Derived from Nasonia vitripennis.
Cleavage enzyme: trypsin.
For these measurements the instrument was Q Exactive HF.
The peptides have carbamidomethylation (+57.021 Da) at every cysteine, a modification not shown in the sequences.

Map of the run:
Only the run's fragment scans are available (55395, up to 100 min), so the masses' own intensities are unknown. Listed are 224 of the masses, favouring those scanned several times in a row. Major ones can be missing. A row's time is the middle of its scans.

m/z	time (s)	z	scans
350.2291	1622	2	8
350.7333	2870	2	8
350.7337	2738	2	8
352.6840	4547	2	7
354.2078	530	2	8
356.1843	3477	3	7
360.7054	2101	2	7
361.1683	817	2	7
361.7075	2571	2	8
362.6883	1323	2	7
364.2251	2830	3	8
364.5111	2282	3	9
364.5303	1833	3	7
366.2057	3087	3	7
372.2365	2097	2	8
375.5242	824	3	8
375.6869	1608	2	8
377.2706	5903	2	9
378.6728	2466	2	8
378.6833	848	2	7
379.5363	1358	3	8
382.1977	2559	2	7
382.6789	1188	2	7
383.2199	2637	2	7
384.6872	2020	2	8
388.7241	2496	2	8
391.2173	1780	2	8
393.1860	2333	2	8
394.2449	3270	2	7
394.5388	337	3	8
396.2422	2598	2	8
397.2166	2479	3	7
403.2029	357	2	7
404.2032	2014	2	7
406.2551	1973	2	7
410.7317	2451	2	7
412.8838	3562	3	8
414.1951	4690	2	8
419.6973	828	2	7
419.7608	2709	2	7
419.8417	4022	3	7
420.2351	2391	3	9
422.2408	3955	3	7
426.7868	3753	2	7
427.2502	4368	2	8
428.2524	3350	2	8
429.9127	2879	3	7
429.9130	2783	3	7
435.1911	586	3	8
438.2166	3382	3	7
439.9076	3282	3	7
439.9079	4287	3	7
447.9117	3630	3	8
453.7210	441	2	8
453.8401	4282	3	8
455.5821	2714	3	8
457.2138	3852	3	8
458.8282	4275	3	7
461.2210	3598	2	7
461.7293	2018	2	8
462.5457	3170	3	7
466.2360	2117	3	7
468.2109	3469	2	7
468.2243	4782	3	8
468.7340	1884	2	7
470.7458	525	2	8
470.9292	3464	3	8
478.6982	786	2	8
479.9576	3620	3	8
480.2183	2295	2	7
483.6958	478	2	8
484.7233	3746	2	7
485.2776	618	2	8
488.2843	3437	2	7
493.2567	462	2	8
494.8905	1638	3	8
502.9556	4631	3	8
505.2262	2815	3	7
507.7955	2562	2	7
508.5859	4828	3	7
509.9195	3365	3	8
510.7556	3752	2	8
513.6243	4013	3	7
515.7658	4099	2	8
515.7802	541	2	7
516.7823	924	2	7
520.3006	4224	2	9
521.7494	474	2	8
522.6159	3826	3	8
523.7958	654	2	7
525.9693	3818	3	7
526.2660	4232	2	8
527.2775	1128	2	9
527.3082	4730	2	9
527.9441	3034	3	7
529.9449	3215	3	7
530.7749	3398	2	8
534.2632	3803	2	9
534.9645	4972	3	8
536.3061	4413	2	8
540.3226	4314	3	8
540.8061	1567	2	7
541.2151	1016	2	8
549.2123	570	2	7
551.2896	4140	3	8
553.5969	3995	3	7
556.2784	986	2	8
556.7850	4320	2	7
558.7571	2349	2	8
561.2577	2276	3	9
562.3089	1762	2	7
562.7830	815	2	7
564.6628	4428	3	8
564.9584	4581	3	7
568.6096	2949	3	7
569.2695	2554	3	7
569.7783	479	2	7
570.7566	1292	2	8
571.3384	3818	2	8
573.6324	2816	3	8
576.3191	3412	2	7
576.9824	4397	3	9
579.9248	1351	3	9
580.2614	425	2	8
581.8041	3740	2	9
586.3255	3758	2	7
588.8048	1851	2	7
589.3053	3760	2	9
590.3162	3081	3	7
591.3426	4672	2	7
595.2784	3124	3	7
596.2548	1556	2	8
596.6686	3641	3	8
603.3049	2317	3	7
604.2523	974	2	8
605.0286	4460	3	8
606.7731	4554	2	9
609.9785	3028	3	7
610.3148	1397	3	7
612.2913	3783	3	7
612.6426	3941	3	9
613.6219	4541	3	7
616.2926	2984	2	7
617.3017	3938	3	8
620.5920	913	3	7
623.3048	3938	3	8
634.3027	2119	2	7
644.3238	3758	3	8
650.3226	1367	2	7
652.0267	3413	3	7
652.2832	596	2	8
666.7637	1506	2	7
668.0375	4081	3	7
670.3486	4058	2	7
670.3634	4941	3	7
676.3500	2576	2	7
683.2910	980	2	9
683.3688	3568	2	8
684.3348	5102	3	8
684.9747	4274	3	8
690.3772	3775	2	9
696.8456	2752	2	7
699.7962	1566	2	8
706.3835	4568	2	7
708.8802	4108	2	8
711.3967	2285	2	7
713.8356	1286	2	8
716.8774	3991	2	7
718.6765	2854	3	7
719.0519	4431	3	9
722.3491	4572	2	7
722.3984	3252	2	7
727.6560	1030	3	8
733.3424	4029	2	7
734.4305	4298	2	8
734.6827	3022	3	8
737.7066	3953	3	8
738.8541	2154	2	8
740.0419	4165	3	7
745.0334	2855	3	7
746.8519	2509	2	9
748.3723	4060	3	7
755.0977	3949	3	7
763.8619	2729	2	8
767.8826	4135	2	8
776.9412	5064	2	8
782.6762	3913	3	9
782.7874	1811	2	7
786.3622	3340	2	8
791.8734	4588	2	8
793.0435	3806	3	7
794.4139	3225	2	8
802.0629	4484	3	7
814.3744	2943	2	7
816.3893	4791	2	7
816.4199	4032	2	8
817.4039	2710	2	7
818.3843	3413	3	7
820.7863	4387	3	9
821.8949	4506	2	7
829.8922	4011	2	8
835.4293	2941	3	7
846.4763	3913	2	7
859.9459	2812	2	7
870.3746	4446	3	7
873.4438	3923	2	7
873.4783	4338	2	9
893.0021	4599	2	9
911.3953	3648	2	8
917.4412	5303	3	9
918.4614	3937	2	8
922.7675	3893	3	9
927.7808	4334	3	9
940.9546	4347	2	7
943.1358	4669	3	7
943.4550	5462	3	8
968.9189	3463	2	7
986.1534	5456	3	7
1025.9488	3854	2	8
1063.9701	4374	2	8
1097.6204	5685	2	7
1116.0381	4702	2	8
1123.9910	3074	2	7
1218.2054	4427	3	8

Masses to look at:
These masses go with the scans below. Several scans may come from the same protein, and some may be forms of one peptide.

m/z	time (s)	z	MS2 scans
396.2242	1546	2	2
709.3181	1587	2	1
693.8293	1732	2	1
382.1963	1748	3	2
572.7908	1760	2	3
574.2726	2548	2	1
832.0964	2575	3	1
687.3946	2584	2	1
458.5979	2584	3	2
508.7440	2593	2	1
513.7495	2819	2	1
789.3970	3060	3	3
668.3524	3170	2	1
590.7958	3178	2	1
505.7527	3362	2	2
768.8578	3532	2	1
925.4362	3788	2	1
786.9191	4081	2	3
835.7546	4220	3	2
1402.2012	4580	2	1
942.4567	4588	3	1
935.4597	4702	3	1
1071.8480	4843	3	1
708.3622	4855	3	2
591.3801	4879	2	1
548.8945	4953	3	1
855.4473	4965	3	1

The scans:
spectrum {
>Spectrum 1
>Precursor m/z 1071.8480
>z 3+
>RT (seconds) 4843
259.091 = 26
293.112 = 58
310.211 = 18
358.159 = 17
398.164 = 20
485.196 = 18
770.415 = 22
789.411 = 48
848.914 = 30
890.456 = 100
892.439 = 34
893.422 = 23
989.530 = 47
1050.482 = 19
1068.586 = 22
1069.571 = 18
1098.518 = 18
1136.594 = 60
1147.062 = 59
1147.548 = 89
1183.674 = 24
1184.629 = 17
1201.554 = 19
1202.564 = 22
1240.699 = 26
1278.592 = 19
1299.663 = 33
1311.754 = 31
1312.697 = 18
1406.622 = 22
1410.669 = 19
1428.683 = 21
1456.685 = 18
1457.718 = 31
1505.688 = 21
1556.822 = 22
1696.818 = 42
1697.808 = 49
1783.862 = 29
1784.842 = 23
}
Top hit: EVEGSGSGALN[Deamidated]SINISPDGQYFVTGGNDSIVK selected as M+1
Confidence: 0.50
Next best: EVEGSGSGALNSIN[Deamidated]ISPDGQYFVTGGNDSIVK selected as M+1, 0.20; EVEGSGSGALNSINISPDGQYFVTGGNDSIVK selected as M+2, 0.20
From: Cilia- and flagella-associated protein 52 (A0A7M7G985)
Peak annotations for the leading candidate: [(789.411, "y8"), (890.456, "y9"), (989.530, "y10"), (1136.594, "y11"), (1299.663, "y12"), (1696.818, "y16"), (848.914, "y16++"), (1783.862, "y17"), (892.439, "y17++"), (358.159, "b3"), (1202.564, "b13"), (1697.808, "y16 isotope")]

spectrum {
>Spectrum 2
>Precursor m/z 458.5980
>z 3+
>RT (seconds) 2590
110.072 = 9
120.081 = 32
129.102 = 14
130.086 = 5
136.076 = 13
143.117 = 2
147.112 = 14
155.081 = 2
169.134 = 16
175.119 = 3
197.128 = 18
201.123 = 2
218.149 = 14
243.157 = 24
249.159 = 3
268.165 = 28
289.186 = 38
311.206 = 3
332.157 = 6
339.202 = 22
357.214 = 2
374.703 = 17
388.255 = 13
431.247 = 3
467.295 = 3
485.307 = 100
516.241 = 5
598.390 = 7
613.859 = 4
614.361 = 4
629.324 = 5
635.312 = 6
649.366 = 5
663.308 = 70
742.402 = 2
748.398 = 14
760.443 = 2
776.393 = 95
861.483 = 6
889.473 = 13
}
Top hit: FTREEIIPVAAK
Confidence: 0.99
From: Medium-chain specific acyl-CoA dehydrogenase, mitochondrial (100114108, A0A7M7QWU1)
Peak annotations: [(147.112, "y1"), (218.149, "y2"), (289.186, "y3"), (388.255, "y4"), (485.307, "y5"), (243.157, "y5++"), (598.390, "y6"), (613.859, "y11++"), (663.308, "b5"), (332.157, "b5++"), (776.393, "b6"), (889.473, "b7"), (129.102, "y1-H2O"), (130.086, "y1-NH3"), (201.123, "y2-NH3"), (635.312, "a5"), (748.398, "a6"), (861.483, "a7"), (169.134, "internal-PV-CO"), (197.128, "internal-PV"), (268.165, "internal-PVA"), (339.202, "internal-PVAA"), (516.241, "internal-TREE"), (120.081, "imm(F)"), (614.361, "y11++ isotope")]

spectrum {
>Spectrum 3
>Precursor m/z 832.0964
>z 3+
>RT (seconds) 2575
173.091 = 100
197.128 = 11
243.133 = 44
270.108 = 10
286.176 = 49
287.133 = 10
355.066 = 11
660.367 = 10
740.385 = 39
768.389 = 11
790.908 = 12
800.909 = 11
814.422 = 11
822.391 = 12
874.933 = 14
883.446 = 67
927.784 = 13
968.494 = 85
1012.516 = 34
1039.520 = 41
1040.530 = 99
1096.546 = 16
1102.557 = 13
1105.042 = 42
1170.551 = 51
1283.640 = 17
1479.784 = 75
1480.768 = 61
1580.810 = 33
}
Top hit: TALEGSGLGQTPVIMAGNHEQQKK
Confidence: 0.90
From: Medium-chain specific acyl-CoA dehydrogenase, mitochondrial (100114108, A0A7M7QWU1)
Peak annotations: [(660.367, "y5"), (968.494, "y8"), (1039.520, "y9"), (1170.551, "y10"), (1283.640, "y11"), (1479.784, "y13"), (740.385, "y13++"), (1580.810, "y14"), (790.908, "y14++"), (883.446, "y16++"), (1040.530, "y20++"), (1105.042, "y21++"), (173.091, "b2"), (286.176, "b3"), (874.933, "y16-NH3++"), (1096.546, "y21-NH3++"), (768.389, "b9-H2O"), (197.128, "internal-PV"), (243.133, "internal-LE"), (287.133, "internal-GQT")]

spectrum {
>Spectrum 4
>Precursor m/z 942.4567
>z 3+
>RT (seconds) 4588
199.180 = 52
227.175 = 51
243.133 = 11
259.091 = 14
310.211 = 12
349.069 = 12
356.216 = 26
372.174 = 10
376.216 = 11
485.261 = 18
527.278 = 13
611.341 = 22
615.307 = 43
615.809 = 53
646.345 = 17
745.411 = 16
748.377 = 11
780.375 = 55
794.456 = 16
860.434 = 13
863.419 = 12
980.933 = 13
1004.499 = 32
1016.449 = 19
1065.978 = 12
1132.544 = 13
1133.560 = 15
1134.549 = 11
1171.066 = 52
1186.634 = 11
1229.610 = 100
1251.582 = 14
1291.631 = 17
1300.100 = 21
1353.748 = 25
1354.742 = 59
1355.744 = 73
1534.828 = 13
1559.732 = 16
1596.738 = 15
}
Top hit: LLEEPLVAGYCVTEPGAGSDVNGVQTK with a sodium ion in place of a proton (+21.982 Da) (unlocalised)
Confidence: 0.90
From: Medium-chain specific acyl-CoA dehydrogenase, mitochondrial (100114108, A0A7M7QWU1)
Peak annotations: [(376.216, "y3"), (646.345, "y6"), (745.411, "y7"), (860.434, "y8"), (1004.499, "y10"), (1132.544, "y12"), (1229.610, "y13"), (615.307, "y13++"), (980.933, "y19++"), (1016.449, "y20++"), (1065.978, "y21++"), (1171.066, "y23++"), (1300.100, "y25++"), (227.175, "b2"), (356.216, "b3"), (485.261, "b4"), (794.456, "b7"), (1596.738, "b14"), (199.180, "a2"), (243.133, "internal-LE"), (259.091, "internal-EE"), (310.211, "internal-PLV"), (372.174, "internal-LEE"), (615.809, "y13++ isotope")]

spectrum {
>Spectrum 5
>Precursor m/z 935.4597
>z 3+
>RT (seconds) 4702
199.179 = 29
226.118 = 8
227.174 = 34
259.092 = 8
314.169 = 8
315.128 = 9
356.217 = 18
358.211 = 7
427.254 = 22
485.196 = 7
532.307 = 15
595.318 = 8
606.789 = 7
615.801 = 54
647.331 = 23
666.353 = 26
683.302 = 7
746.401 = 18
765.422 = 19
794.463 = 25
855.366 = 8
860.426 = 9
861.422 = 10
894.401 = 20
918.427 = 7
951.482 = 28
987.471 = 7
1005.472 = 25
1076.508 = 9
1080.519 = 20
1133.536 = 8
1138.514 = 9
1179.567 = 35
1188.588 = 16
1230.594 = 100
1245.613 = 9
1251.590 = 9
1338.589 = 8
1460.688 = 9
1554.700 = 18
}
Relative to scan 4, this peptide measures about 20.99 Da lighter. Shared peaks include that scan's b2, b3 and b7.
Top hit: LLEEPLVAGYCVTEPGAGSDVN[Deamidated]GVQTK
Confidence: 0.99
From: Medium-chain specific acyl-CoA dehydrogenase, mitochondrial (100114108, A0A7M7QWU1)
Peak annotations: [(532.307, "y5"), (647.331, "y6"), (746.401, "y7"), (861.422, "y8"), (1005.472, "y10"), (1076.508, "y11"), (1133.536, "y12"), (1230.594, "y13"), (615.801, "y13++"), (1460.688, "y15"), (227.174, "b2"), (356.217, "b3"), (794.463, "b7"), (1245.613, "b11"), (358.211, "y3-H2O"), (987.471, "y10-H2O"), (606.789, "y13-H2O++"), (199.179, "a2"), (226.118, "internal-PGA"), (259.092, "internal-EE"), (485.196, "internal-PGAGSD")]

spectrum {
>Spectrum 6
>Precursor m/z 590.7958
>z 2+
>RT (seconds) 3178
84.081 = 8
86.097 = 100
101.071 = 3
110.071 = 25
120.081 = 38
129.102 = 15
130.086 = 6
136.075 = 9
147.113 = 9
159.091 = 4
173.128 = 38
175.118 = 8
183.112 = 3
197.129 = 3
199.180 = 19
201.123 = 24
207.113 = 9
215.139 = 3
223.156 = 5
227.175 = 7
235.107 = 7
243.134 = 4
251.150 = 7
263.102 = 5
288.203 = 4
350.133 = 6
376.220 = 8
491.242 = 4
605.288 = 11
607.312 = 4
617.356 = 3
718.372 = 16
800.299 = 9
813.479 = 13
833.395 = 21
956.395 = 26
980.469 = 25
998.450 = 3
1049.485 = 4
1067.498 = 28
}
Top hit: ISFDLNDTQK
Confidence: 0.99
From: Medium-chain specific acyl-CoA dehydrogenase, mitochondrial (100114108, A0A7M7QWU1)
Peak annotations: [(147.113, "y1"), (376.220, "y3"), (491.242, "y4"), (605.288, "y5"), (718.372, "y6"), (833.395, "y7"), (980.469, "y8"), (1067.498, "y9"), (201.123, "b2"), (129.102, "y1-H2O"), (130.086, "y1-NH3"), (1049.485, "y9-H2O"), (183.112, "b2-H2O"), (173.128, "a2"), (207.113, "internal-SF-CO"), (235.107, "internal-SF"), (263.102, "internal-FD"), (350.133, "internal-SFD"), (84.081, "imm(K-NH3)"), (86.097, "imm(L/I)"), (101.071, "imm(Q)"), (120.081, "imm(F)")]

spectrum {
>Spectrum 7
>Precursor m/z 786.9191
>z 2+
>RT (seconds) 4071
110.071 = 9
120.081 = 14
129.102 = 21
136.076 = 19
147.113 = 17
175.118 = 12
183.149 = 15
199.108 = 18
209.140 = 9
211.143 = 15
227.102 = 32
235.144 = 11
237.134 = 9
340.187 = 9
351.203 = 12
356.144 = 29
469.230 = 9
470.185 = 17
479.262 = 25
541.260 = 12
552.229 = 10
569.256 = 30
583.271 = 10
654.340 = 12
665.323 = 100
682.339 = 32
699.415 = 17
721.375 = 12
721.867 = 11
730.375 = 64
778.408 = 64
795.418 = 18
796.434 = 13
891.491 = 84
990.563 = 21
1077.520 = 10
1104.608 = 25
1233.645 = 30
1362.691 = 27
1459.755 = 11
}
Top hit: IPEENVLIGEGAGFK
Confidence: 0.99
From: Medium-chain specific acyl-CoA dehydrogenase, mitochondrial (100114108, A0A7M7QWU1)
Peak annotations: [(147.113, "y1"), (351.203, "y3"), (479.262, "y5"), (665.323, "y7"), (778.408, "y8"), (891.491, "y9"), (990.563, "y10"), (1104.608, "y11"), (1233.645, "y12"), (1362.691, "y13"), (1459.755, "y14"), (730.375, "y14++"), (211.143, "b2"), (340.187, "b3"), (469.230, "b4"), (583.271, "b5"), (682.339, "b6"), (795.418, "b7"), (129.102, "y1-H2O"), (721.375, "y14-H2O++"), (721.867, "y14-NH3++"), (183.149, "a2"), (199.108, "internal-PE-CO"), (227.102, "internal-PE"), (356.144, "internal-PEE"), (470.185, "internal-PEEN"), (569.256, "internal-PEENV"), (120.081, "imm(F)")]

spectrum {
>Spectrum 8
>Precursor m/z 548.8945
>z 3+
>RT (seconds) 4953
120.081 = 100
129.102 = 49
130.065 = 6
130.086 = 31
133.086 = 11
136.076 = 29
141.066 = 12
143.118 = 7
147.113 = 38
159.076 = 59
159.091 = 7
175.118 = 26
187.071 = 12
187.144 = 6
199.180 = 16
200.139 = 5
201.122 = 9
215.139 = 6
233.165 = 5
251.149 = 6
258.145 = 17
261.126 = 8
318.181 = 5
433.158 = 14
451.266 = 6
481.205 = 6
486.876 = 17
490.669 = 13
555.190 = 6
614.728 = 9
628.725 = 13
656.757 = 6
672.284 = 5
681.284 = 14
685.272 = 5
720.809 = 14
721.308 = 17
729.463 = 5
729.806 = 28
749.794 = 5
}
Top hit: no reliable match

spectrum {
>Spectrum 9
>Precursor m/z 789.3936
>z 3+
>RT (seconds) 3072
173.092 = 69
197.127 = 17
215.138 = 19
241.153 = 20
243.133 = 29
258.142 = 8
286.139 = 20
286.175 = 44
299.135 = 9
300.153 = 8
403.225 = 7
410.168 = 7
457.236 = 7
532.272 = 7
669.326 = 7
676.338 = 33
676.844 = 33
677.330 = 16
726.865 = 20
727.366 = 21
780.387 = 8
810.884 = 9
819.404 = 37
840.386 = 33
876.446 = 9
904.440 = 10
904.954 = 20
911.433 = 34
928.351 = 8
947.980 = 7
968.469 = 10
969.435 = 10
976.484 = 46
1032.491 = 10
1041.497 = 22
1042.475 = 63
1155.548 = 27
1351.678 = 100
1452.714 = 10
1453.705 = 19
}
Relative to scan 3, this peptide measures about 128.11 Da lighter. The peaks in common include scan 3's b2 and b3. Moved by the same mass, divided by the ion's charge: that scan's y5 to 532.272 (y4 here), y8 to 840.386 (y7 here), y11 to 1155.548 (y10 here), y13 to 1351.678 (y12 here), y13++ to 676.338 (y12++ here).
Top hit: TALEGSGLGQTPVIMAGNHEQQK
Confidence: 0.99
From: Medium-chain specific acyl-CoA dehydrogenase, mitochondrial (100114108, A0A7M7QWU1)
Peak annotations: [(403.225, "y3"), (532.272, "y4"), (669.326, "y5"), (840.386, "y7"), (911.433, "y8"), (1042.475, "y9"), (1155.548, "y10"), (1351.678, "y12"), (676.338, "y12++"), (1452.714, "y13"), (726.865, "y13++"), (819.404, "y15++"), (947.980, "y18++"), (976.484, "y19++"), (173.092, "b2"), (286.175, "b3"), (258.142, "y2-NH3"), (810.884, "y15-NH3++"), (1032.491, "y20-NH3++"), (197.127, "internal-PV"), (215.138, "internal-LE-CO"), (243.133, "internal-LE"), (300.153, "internal-LEG"), (676.844, "y12++ isotope"), (727.366, "y13++ isotope")]

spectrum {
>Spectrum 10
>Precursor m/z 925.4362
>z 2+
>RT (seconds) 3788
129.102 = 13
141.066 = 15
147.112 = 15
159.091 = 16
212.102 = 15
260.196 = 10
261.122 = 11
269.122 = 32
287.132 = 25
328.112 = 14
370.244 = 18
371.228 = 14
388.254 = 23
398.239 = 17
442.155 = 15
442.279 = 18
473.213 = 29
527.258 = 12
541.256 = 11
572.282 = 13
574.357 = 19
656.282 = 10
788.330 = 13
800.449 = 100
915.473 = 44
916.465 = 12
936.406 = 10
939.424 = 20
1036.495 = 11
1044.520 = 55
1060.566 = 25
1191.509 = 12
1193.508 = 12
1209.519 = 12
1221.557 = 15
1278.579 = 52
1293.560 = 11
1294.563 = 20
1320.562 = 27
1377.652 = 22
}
Top hit: unidentified

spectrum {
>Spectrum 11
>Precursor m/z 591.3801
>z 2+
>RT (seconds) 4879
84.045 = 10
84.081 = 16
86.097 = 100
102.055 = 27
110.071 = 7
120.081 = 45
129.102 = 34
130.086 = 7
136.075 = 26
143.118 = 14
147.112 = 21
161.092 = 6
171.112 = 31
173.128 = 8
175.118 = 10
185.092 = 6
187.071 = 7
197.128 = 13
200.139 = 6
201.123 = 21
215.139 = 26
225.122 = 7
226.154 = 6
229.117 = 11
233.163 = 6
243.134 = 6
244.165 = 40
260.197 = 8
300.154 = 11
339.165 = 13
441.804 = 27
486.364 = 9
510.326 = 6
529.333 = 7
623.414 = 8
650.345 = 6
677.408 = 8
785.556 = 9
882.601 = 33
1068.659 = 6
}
Top hit: LGEPSLVLILK
Confidence: 0.99
From: Inositol hexakisphosphate and diphosphoinositol-pentakisphosphate kinase (A0A7M7QTS6)
Peak annotations: [(147.112, "y1"), (260.197, "y2"), (486.364, "y4"), (785.556, "y7"), (882.601, "y8"), (441.804, "y8++"), (1068.659, "y10"), (171.112, "b2"), (300.154, "b3"), (129.102, "y1-H2O"), (130.086, "y1-NH3"), (143.118, "a2"), (173.128, "internal-SL-CO"), (185.092, "internal-PS"), (187.071, "internal-GE"), (201.123, "internal-SL"), (510.326, "internal-PSLVL"), (623.414, "internal-PSLVLI"), (84.045, "imm(E-H2O)"), (84.081, "imm(K-NH3)"), (86.097, "imm(L/I)"), (102.055, "imm(E)")]

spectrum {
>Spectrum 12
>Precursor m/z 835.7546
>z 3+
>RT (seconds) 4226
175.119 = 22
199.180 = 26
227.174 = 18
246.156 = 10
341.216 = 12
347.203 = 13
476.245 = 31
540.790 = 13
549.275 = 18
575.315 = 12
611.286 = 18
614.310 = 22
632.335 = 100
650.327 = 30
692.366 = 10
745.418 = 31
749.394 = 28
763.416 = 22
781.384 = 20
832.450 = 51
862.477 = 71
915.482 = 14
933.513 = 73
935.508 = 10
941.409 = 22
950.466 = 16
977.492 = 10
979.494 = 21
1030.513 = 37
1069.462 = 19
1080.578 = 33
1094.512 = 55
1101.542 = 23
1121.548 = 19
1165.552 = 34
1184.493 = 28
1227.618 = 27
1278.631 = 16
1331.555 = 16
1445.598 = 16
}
Top hit: LIAEHQAVAFM[Oxidation]LADM[Oxidation]SIGVETAR
Confidence: 0.99
From: Medium-chain specific acyl-CoA dehydrogenase, mitochondrial (100114108, A0A7M7QWU1)
Peak annotations: [(175.119, "y1"), (246.156, "y2"), (347.203, "y3"), (476.245, "y4"), (575.315, "y5"), (632.335, "y6"), (745.418, "y7"), (832.450, "y8"), (979.494, "y9"), (1094.512, "y10"), (1165.552, "y11"), (1278.631, "y12"), (227.174, "b2"), (692.366, "b6"), (763.416, "b7"), (862.477, "b8"), (933.513, "b9"), (1080.578, "b10"), (540.790, "b10++"), (1227.618, "b11"), (614.310, "b11++"), (915.482, "y9-CH4SO"), (1030.513, "y10-CH4SO"), (1121.548, "b21-H2O++"), (199.180, "a2")]

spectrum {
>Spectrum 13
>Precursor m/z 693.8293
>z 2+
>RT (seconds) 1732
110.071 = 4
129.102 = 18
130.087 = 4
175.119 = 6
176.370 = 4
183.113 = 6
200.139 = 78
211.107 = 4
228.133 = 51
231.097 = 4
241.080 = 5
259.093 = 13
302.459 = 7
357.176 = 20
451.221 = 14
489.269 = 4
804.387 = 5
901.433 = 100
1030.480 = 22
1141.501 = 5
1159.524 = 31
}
Top hit: NIEEPGEETVNR
Confidence: 0.99
From: Inositol hexakisphosphate and diphosphoinositol-pentakisphosphate kinase (A0A7M7QTS6)
Peak annotations: [(175.119, "y1"), (804.387, "y7"), (901.433, "y8"), (451.221, "y8++"), (1030.480, "y9"), (1159.524, "y10"), (228.133, "b2"), (357.176, "b3"), (1141.501, "y10-H2O"), (211.107, "b2-NH3"), (200.139, "a2"), (231.097, "internal-ET"), (241.080, "internal-EE-H2O"), (259.093, "internal-EE")]

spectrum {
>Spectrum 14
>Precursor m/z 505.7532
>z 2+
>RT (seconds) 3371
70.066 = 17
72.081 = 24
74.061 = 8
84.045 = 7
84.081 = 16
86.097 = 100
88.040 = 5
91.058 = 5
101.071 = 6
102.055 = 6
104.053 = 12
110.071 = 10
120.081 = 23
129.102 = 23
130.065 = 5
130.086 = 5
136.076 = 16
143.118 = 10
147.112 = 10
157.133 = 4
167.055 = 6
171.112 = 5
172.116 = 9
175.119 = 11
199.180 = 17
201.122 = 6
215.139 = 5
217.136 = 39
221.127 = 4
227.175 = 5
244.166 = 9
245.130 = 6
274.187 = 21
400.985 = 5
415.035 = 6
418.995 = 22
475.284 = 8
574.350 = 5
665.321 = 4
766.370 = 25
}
Top hit: MITFEDVR
Confidence: 0.99
From: Medium-chain specific acyl-CoA dehydrogenase, mitochondrial (100114108, A0A7M7QWU1)
Peak annotations: [(175.119, "y1"), (274.187, "y2"), (665.321, "y5"), (766.370, "y6"), (245.130, "b2"), (217.136, "a2"), (215.139, "internal-IT"), (72.081, "imm(V)"), (74.061, "imm(T)"), (84.045, "imm(E-H2O)"), (86.097, "imm(L/I)"), (88.040, "imm(D)"), (102.055, "imm(E)"), (104.053, "imm(M)"), (120.081, "imm(F)")]

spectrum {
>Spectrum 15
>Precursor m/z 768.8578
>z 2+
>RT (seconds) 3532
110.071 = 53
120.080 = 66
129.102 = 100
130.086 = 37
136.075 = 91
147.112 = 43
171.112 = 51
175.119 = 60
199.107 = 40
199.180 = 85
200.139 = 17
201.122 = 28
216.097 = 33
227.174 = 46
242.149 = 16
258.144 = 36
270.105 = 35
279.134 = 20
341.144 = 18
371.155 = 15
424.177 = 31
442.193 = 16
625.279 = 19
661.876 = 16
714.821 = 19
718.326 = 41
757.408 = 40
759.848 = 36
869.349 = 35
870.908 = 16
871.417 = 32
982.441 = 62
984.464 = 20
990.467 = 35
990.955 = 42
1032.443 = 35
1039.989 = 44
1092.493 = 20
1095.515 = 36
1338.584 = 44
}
Top hit: TPGDALLEDADYEK
Confidence: 0.99
From: Angiotensin-converting enzyme (A0A7M7QW88)
Peak annotations: [(147.112, "y1"), (625.279, "y5"), (869.349, "y7"), (982.441, "y8"), (1095.515, "y9"), (1338.584, "y12"), (718.326, "y13++"), (199.107, "b2"), (371.155, "b4"), (442.193, "b5"), (129.102, "y1-H2O"), (130.086, "y1-NH3"), (258.144, "y2-H2O"), (424.177, "b5-H2O"), (171.112, "a2"), (759.848, "precursor-H2O++"), (199.180, "internal-LL-CO"), (227.174, "internal-LL"), (270.105, "internal-PGD"), (341.144, "internal-PGDA"), (136.075, "imm(Y)")]

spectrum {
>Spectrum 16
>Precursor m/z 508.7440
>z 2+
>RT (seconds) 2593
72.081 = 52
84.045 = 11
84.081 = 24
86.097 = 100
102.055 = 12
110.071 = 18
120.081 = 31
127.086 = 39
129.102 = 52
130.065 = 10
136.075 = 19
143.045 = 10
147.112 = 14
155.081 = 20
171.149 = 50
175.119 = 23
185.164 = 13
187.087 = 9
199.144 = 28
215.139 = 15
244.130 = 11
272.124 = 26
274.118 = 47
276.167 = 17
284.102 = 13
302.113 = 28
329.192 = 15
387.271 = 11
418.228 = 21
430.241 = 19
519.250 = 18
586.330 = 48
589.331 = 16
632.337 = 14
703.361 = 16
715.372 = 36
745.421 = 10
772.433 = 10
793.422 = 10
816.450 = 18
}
Top hit: DWEGVTPGR
Confidence: 0.99
From: Medium-chain specific acyl-CoA dehydrogenase, mitochondrial (100114108, A0A7M7QWU1)
Peak annotations: [(175.119, "y1"), (329.192, "y3"), (430.241, "y4"), (586.330, "y6"), (715.372, "y7"), (302.113, "b2"), (284.102, "b2-H2O"), (274.118, "a2"), (72.081, "imm(V)"), (84.045, "imm(E-H2O)"), (102.055, "imm(E)")]

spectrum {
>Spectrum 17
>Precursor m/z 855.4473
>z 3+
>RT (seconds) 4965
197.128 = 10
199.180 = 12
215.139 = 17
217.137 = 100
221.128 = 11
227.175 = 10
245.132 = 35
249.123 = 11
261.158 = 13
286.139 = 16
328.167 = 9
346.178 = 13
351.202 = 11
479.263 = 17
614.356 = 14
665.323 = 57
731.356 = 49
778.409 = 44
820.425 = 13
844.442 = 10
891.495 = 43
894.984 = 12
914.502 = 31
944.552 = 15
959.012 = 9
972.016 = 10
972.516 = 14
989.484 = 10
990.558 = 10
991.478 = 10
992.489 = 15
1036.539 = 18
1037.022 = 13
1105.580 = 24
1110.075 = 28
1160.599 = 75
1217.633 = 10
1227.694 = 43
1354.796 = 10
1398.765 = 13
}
Against scan 7, this peptide measures about 991.50 Da heavier. Recurring here: that scan's y3, y5, y7, y8, y9 and y10.
Top hit: MITFEDVRIPEENVLIGEGAGFK
Confidence: 0.90
From: Medium-chain specific acyl-CoA dehydrogenase, mitochondrial (100114108, A0A7M7QWU1)
Peak annotations: [(351.202, "y3"), (479.263, "y5"), (665.323, "y7"), (778.409, "y8"), (891.495, "y9"), (990.558, "y10"), (914.502, "y17++"), (972.016, "y18++"), (1036.539, "y19++"), (1110.075, "y20++"), (1160.599, "y21++"), (245.132, "b2"), (346.178, "b3"), (992.489, "b8"), (1105.580, "b9"), (328.167, "b3-H2O"), (217.137, "a2"), (197.128, "internal-IT-H2O"), (199.180, "internal-LI-CO"), (215.139, "internal-IT"), (221.128, "internal-TF-CO"), (227.175, "internal-LI"), (249.123, "internal-TF"), (972.516, "y18++ isotope")]

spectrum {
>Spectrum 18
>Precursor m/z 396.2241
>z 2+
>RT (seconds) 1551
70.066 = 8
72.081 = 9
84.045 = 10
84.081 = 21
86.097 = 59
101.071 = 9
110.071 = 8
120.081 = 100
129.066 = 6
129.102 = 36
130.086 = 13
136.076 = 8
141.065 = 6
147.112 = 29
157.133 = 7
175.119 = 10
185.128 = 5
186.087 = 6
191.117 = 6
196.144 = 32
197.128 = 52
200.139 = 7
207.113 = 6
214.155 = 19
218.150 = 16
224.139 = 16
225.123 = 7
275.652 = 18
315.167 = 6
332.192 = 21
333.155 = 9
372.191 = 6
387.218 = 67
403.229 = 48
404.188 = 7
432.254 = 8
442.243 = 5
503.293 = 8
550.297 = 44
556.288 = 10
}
Top hit: QLFANAK
Confidence: 0.99
From: Medium-chain specific acyl-CoA dehydrogenase, mitochondrial (100114108, A0A7M7QWU1)
Peak annotations: [(147.112, "y1"), (218.150, "y2"), (332.192, "y3"), (403.229, "y4"), (550.297, "y5"), (275.652, "y5++"), (129.102, "y1-H2O"), (130.086, "y1-NH3"), (200.139, "y2-H2O"), (315.167, "y3-NH3"), (224.139, "b2-H2O"), (225.123, "b2-NH3"), (372.191, "b3-NH3"), (442.243, "b4-H2O"), (556.288, "b5-H2O"), (101.071, "a1"), (214.155, "a2"), (387.218, "precursor-H2O++"), (186.087, "internal-AN"), (333.155, "internal-FAN"), (84.045, "imm(Q-NH3)"), (84.081, "imm(K-NH3)"), (86.097, "imm(L/I)"), (120.081, "imm(F)")]

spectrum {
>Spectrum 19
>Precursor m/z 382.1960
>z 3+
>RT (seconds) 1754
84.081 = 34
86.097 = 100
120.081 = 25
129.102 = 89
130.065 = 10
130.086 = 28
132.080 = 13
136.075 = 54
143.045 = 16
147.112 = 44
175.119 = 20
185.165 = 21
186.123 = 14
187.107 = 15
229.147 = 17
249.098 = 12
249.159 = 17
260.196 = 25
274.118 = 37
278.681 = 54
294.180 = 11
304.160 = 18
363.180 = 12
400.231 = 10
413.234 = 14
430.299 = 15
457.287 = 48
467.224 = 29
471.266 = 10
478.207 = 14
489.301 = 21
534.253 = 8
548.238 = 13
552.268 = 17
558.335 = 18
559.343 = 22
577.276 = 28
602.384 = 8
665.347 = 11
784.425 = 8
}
Top hit: DWEGVTPGRK
Confidence: 0.90
From: Medium-chain specific acyl-CoA dehydrogenase, mitochondrial (100114108, A0A7M7QWU1)
Peak annotations: [(147.112, "y1"), (457.287, "y4"), (229.147, "y4++"), (558.335, "y5"), (129.102, "y1-H2O"), (130.086, "y1-NH3"), (413.234, "y8-H2O++"), (274.118, "a2"), (84.081, "imm(K-NH3)")]
Probable second peptide in the scan: RKDALEAVLK, 3+, precursor 381.57. Ions: y2 260.196, b3 400.231, y4 430.299, b4 471.266, y5 559.343

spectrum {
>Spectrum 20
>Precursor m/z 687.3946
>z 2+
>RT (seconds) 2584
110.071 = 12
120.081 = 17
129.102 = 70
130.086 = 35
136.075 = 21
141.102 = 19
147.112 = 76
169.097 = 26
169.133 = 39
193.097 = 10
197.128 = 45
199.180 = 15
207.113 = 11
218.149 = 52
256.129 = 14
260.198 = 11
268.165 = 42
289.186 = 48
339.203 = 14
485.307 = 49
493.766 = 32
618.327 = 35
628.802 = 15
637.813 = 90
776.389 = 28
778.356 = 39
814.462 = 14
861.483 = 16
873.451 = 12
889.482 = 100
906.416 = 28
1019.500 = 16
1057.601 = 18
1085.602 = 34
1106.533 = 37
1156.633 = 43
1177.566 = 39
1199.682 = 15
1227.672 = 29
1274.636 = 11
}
The same neutral mass as scan 2, at another charge and at about the same time. The peaks in common include that scan's b6, b7, y1, y2, y3 and y5.
Top hit: FTREEIIPVAAK
Confidence: 0.99
From: Medium-chain specific acyl-CoA dehydrogenase, mitochondrial (100114108, A0A7M7QWU1)
Peak annotations: [(147.112, "y1"), (218.149, "y2"), (289.186, "y3"), (485.307, "y5"), (776.389, "b6"), (889.482, "b7"), (493.766, "b8++"), (1085.602, "b9"), (1156.633, "b10"), (1227.672, "b11"), (129.102, "y1-H2O"), (130.086, "y1-NH3"), (861.483, "a7"), (1057.601, "a9"), (1199.682, "a11"), (339.203, "internal-PVAA"), (120.081, "imm(F)")]
Probable second peptide in the scan: VPASLQCPTCLK, 2+, precursor 687.35. Ions: b2 197.128, y2 260.198, b3 268.165, y5 618.327, y6 778.356, y7 906.416, y8 1019.500, y9 1106.533, y10 1177.566

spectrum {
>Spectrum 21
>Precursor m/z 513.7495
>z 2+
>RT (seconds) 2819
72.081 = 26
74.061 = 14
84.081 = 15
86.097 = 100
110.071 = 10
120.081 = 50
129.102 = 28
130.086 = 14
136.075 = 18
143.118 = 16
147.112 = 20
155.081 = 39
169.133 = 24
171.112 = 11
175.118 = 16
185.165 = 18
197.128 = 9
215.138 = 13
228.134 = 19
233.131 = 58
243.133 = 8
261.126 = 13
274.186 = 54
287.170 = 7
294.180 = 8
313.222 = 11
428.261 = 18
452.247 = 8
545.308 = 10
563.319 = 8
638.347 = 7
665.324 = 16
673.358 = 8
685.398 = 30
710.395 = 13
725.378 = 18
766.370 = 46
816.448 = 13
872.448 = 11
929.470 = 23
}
Compared with scan 14, the neutral mass is about 15.99 Da heavier. Shared peaks include that scan's y1, y2, y5 and y6. Shifted by that mass: scan 14's b2 to 261.126.
Top hit: M[Oxidation]ITFEDVR
Confidence: 0.99
From: Medium-chain specific acyl-CoA dehydrogenase, mitochondrial (100114108, A0A7M7QWU1)
Peak annotations: [(175.118, "y1"), (274.186, "y2"), (665.324, "y5"), (766.370, "y6"), (261.126, "b2"), (197.128, "b2-CH4SO"), (233.131, "a2"), (215.138, "internal-IT"), (72.081, "imm(V)"), (74.061, "imm(T)"), (86.097, "imm(L/I)"), (120.081, "imm(F)")]
Probable second peptide in the scan: PGFSSVGTFK, 2+, precursor 513.77. Ions: y1 147.112, b2 155.081, y2 294.180, y4 452.247, y6 638.347, y7 725.378, y8 872.448, y9 929.470

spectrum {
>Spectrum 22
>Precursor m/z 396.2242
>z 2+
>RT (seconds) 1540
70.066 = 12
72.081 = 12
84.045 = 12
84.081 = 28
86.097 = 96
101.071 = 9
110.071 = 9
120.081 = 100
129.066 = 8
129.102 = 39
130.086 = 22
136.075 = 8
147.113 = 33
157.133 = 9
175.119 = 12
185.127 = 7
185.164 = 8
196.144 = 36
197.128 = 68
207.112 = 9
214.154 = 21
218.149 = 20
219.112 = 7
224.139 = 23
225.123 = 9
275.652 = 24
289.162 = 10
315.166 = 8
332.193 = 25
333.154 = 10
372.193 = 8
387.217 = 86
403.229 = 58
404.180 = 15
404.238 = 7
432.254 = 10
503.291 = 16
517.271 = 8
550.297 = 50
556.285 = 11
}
Same precursor as scan 18 and at about the same time. Recurring here: scan 18's y1, y2, y3, y4, y5 and y5++.
Top hit: QLFANAK
Confidence: 0.99
From: Medium-chain specific acyl-CoA dehydrogenase, mitochondrial (100114108, A0A7M7QWU1)
Peak annotations: [(147.113, "y1"), (218.149, "y2"), (332.193, "y3"), (403.229, "y4"), (550.297, "y5"), (275.652, "y5++"), (129.102, "y1-H2O"), (130.086, "y1-NH3"), (315.166, "y3-NH3"), (224.139, "b2-H2O"), (225.123, "b2-NH3"), (372.193, "b3-NH3"), (556.285, "b5-H2O"), (101.071, "a1"), (214.154, "a2"), (387.217, "precursor-H2O++"), (219.112, "internal-FA"), (333.154, "internal-FAN"), (84.045, "imm(Q-NH3)"), (84.081, "imm(K-NH3)"), (86.097, "imm(L/I)"), (120.081, "imm(F)")]

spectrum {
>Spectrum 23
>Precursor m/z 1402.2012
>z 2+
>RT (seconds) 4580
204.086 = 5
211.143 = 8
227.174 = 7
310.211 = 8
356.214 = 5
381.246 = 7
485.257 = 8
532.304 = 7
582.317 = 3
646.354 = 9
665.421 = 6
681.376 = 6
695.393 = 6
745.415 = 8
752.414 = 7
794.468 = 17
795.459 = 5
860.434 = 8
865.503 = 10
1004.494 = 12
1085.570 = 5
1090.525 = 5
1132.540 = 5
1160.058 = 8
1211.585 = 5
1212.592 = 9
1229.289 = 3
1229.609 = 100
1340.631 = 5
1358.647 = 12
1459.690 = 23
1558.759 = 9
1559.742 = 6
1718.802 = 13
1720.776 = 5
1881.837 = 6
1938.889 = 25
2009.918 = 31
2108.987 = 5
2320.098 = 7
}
Against scan 5, this peptide measures about 0.97 Da lighter. The peaks in common include scan 5's b2, b3, b7 and y5. Shifted by that mass: scan 5's y6 to 646.354, y7 to 745.415, y8 to 860.434, y10 to 1004.494, y13 to 1229.609.
Top hit: LLEEPLVAGYCVTEPGAGSDVNGVQTK
Confidence: 0.99
From: Medium-chain specific acyl-CoA dehydrogenase, mitochondrial (100114108, A0A7M7QWU1)
Peak annotations: [(532.304, "y5"), (646.354, "y6"), (745.415, "y7"), (860.434, "y8"), (1004.494, "y10"), (1132.540, "y12"), (1229.609, "y13"), (1358.647, "y14"), (1459.690, "y15"), (1558.759, "y16"), (1718.802, "y17"), (1881.837, "y18"), (1938.889, "y19"), (2009.918, "y20"), (2108.987, "y21"), (1160.058, "y23++"), (227.174, "b2"), (356.214, "b3"), (485.257, "b4"), (582.317, "b5"), (695.393, "b6"), (794.468, "b7"), (865.503, "b8"), (1085.570, "b10"), (1211.585, "y13-H2O"), (1212.592, "y13-NH3"), (1340.631, "y14-H2O"), (211.143, "internal-PL"), (310.211, "internal-PLV"), (381.246, "internal-PLVA")]

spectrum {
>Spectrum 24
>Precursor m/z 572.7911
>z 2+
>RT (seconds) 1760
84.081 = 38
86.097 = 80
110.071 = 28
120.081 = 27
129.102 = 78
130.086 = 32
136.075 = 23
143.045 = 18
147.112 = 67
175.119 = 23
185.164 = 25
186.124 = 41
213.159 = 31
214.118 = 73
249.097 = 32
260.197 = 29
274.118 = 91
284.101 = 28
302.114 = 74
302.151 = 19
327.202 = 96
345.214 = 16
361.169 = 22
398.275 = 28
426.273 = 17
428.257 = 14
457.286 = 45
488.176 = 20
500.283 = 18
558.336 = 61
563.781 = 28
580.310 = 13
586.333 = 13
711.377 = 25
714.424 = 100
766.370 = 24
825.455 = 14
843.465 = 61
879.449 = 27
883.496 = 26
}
The same neutral mass as scan 19, at another charge and at about the same time. Shared peaks include scan 19's y1, y4 and y5.
Top hit: DWEGVTPGRK
Confidence: 0.99
From: Medium-chain specific acyl-CoA dehydrogenase, mitochondrial (100114108, A0A7M7QWU1)
Peak annotations: [(147.112, "y1"), (457.286, "y4"), (558.336, "y5"), (714.424, "y7"), (843.465, "y8"), (302.114, "b2"), (488.176, "b4"), (129.102, "y1-H2O"), (130.086, "y1-NH3"), (825.455, "y8-H2O"), (284.101, "b2-H2O"), (274.118, "a2"), (563.781, "precursor-H2O++"), (84.081, "imm(K-NH3)")]

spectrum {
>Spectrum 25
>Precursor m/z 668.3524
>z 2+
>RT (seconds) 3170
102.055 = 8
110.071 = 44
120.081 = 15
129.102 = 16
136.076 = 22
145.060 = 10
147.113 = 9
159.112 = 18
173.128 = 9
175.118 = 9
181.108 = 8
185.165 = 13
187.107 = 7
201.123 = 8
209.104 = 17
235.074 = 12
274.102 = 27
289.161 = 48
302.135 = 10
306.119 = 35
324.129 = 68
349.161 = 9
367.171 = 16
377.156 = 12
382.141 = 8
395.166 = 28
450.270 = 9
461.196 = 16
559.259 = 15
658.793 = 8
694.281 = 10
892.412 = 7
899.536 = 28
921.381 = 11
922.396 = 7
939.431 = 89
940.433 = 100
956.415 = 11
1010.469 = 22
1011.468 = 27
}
Top hit: SGEYPWEIVKK
Confidence: 0.90
From: Medium-chain specific acyl-CoA dehydrogenase, mitochondrial (100114108, A0A7M7QWU1)
Peak annotations: [(147.113, "y1"), (899.536, "y7"), (450.270, "y7++"), (145.060, "b2"), (274.102, "b3"), (129.102, "y1-H2O"), (102.055, "imm(E)"), (136.076, "imm(Y)")]

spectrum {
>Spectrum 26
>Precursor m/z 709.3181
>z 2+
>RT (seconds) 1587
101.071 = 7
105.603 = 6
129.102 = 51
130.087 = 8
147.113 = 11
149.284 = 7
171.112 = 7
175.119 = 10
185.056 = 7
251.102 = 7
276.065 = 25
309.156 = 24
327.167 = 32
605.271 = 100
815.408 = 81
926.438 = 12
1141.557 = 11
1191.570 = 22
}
Top hit: CDPTQPIPNSCK selected as M+1
Confidence: 0.90
From: Cilia- and flagella-associated protein 52 (A0A7M7G985)
Peak annotations: [(147.113, "y1"), (605.271, "y5"), (815.408, "y7"), (1141.557, "y10"), (276.065, "b2"), (129.102, "y1-H2O"), (130.087, "y1-NH3"), (926.438, "y8-NH3"), (309.156, "internal-PTQ-H2O"), (327.167, "internal-PTQ"), (101.071, "imm(Q)")]

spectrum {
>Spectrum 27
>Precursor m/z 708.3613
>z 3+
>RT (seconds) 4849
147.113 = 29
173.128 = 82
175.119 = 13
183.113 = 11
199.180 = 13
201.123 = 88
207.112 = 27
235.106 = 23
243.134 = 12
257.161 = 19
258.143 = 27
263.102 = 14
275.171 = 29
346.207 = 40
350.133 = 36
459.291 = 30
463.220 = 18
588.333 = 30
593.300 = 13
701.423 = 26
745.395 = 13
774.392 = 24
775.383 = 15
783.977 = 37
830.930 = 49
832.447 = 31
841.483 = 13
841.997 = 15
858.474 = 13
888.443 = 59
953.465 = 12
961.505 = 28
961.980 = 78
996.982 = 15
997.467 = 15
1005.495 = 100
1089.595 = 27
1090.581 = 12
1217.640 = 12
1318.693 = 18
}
Against scan 6, this peptide measures about 942.49 Da heavier. Recurring here: that scan's b2 and y1. Shifted by that mass: scan 6's y3 to 1318.693 (y11 here).
Top hit: ISFDLNDTQKEMLELAQK
Confidence: 0.99
From: Medium-chain specific acyl-CoA dehydrogenase, mitochondrial (100114108, A0A7M7QWU1)
Peak annotations: [(147.113, "y1"), (275.171, "y2"), (346.207, "y3"), (459.291, "y4"), (588.333, "y5"), (701.423, "y6"), (961.505, "y8"), (1089.595, "y9"), (1217.640, "y10"), (1318.693, "y11"), (774.392, "y13++"), (830.930, "y14++"), (888.443, "y15++"), (961.980, "y16++"), (1005.495, "y17++"), (201.123, "b2"), (463.220, "b4"), (257.161, "y2-H2O"), (258.143, "y2-NH3"), (953.465, "y16-NH3++"), (996.982, "y17-NH3++"), (183.113, "b2-H2O"), (173.128, "a2"), (207.112, "internal-SF-CO"), (235.106, "internal-SF"), (243.134, "internal-LE"), (263.102, "internal-FD"), (350.133, "internal-SFD")]

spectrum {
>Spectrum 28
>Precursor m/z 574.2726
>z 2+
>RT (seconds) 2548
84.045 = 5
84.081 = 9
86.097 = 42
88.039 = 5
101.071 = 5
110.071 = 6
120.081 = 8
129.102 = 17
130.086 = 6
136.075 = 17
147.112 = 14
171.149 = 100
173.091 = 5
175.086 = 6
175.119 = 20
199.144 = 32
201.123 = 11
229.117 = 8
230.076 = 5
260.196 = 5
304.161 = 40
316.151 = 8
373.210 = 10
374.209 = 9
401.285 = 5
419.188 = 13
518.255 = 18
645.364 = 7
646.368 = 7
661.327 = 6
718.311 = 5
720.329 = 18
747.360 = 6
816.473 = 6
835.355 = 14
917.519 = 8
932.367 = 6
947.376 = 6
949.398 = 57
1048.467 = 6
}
Top hit: SYIHLDDER
Confidence: 0.35
From: DDB1- and CUL4-associated factor 15 WD40 repeat-containing domain-containing protein (A0A7M7QEH1), if the peptide is right
Peak annotations: [(175.119, "y1"), (304.161, "y2"), (419.188, "y3"), (84.045, "imm(E-H2O)"), (86.097, "imm(L/I)"), (88.039, "imm(D)"), (110.071, "imm(H)"), (136.075, "imm(Y)")]

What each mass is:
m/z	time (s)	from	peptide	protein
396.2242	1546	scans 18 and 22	QLFANAK	Medium-chain specific acyl-CoA dehydrogenase, mitochondrial (A0A7M7QWU1)
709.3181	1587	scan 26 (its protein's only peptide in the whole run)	CDPTQPIPNSCK selected as M+1	Cilia- and flagella-associated protein 52 (A0A7M7G985) (rests on one peptide)
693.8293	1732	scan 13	NIEEPGEETVNR	Inositol hexakisphosphate and diphosphoinositol-pentakisphosphate kinase (A0A7M7QTS6)
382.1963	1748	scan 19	DWEGVTPGRK	Medium-chain specific acyl-CoA dehydrogenase, mitochondrial (A0A7M7QWU1)
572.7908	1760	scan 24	DWEGVTPGRK	Medium-chain specific acyl-CoA dehydrogenase, mitochondrial (A0A7M7QWU1)
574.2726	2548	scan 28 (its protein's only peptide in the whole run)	SYIHLDDER (only a guess)	DDB1- and CUL4-associated factor 15 WD40 repeat-containing domain-containing protein (A0A7M7QEH1), if the peptide is right (rests on one peptide)
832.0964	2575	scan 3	TALEGSGLGQTPVIMAGNHEQQKK	Medium-chain specific acyl-CoA dehydrogenase, mitochondrial (A0A7M7QWU1)
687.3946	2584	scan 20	FTREEIIPVAAK	Medium-chain specific acyl-CoA dehydrogenase, mitochondrial (A0A7M7QWU1)
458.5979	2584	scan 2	FTREEIIPVAAK	Medium-chain specific acyl-CoA dehydrogenase, mitochondrial (A0A7M7QWU1)
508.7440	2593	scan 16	DWEGVTPGR	Medium-chain specific acyl-CoA dehydrogenase, mitochondrial (A0A7M7QWU1)
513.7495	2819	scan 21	M[Oxidation]ITFEDVR	Medium-chain specific acyl-CoA dehydrogenase, mitochondrial (A0A7M7QWU1)
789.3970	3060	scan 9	TALEGSGLGQTPVIMAGNHEQQK	Medium-chain specific acyl-CoA dehydrogenase, mitochondrial (A0A7M7QWU1)
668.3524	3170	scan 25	SGEYPWEIVKK	Medium-chain specific acyl-CoA dehydrogenase, mitochondrial (A0A7M7QWU1)
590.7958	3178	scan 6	ISFDLNDTQK	Medium-chain specific acyl-CoA dehydrogenase, mitochondrial (A0A7M7QWU1)
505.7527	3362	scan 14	MITFEDVR	Medium-chain specific acyl-CoA dehydrogenase, mitochondrial (A0A7M7QWU1)
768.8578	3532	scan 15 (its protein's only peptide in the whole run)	TPGDALLEDADYEK	Angiotensin-converting enzyme (A0A7M7QW88) (rests on one peptide)
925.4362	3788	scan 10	unassigned	-
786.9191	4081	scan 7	IPEENVLIGEGAGFK	Medium-chain specific acyl-CoA dehydrogenase, mitochondrial (A0A7M7QWU1)
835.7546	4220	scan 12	LIAEHQAVAFM[Oxidation]LADM[Oxidation]SIGVETAR	Medium-chain specific acyl-CoA dehydrogenase, mitochondrial (A0A7M7QWU1)
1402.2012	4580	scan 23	LLEEPLVAGYCVTEPGAGSDVNGVQTK	Medium-chain specific acyl-CoA dehydrogenase, mitochondrial (A0A7M7QWU1)
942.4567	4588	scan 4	LLEEPLVAGYCVTEPGAGSDVNGVQTK plus a sodium ion in place of a proton (+21.982 Da), site not determined	Medium-chain specific acyl-CoA dehydrogenase, mitochondrial (A0A7M7QWU1)
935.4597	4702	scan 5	LLEEPLVAGYCVTEPGAGSDVN[Deamidated]GVQTK	Medium-chain specific acyl-CoA dehydrogenase, mitochondrial (A0A7M7QWU1)
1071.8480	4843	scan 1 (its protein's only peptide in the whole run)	EVEGSGSGALN[Deamidated]SINISPDGQYFVTGGNDSIVK selected as M+1 (uncertain)	Cilia- and flagella-associated protein 52 (A0A7M7G985) (rests on one peptide)
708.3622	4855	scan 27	ISFDLNDTQKEMLELAQK	Medium-chain specific acyl-CoA dehydrogenase, mitochondrial (A0A7M7QWU1)
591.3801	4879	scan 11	LGEPSLVLILK	Inositol hexakisphosphate and diphosphoinositol-pentakisphosphate kinase (A0A7M7QTS6)
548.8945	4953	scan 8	unassigned	-
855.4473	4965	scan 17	MITFEDVRIPEENVLIGEGAGFK	Medium-chain specific acyl-CoA dehydrogenase, mitochondrial (A0A7M7QWU1)

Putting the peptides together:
- Scans 1 and 26: 2 peptides of Cilia- and flagella-associated protein 52 (A0A7M7G985). These scans cover residues 570-601 and 719-730 of its 783 residues.
- Scans 2, 3, 4, 5, 6, 7, 9, 12, 14, 16, 17, 18, 19, 20, 21, 22, 23, 24, 25 and 27: 14 peptides of Medium-chain specific acyl-CoA dehydrogenase, mitochondrial (100114108, A0A7M7QWU1). These scans cover residues 27-56, 60-70, 111-134, 139-165, 217-226, 239-261, 302-324 and 405-411 of its 415 residues.
- Scans 11 and 13: 2 peptides of Inositol hexakisphosphate and diphosphoinositol-pentakisphosphate kinase (A0A7M7QTS6). These scans cover residues 552-562 and 860-871 of its 2004 residues.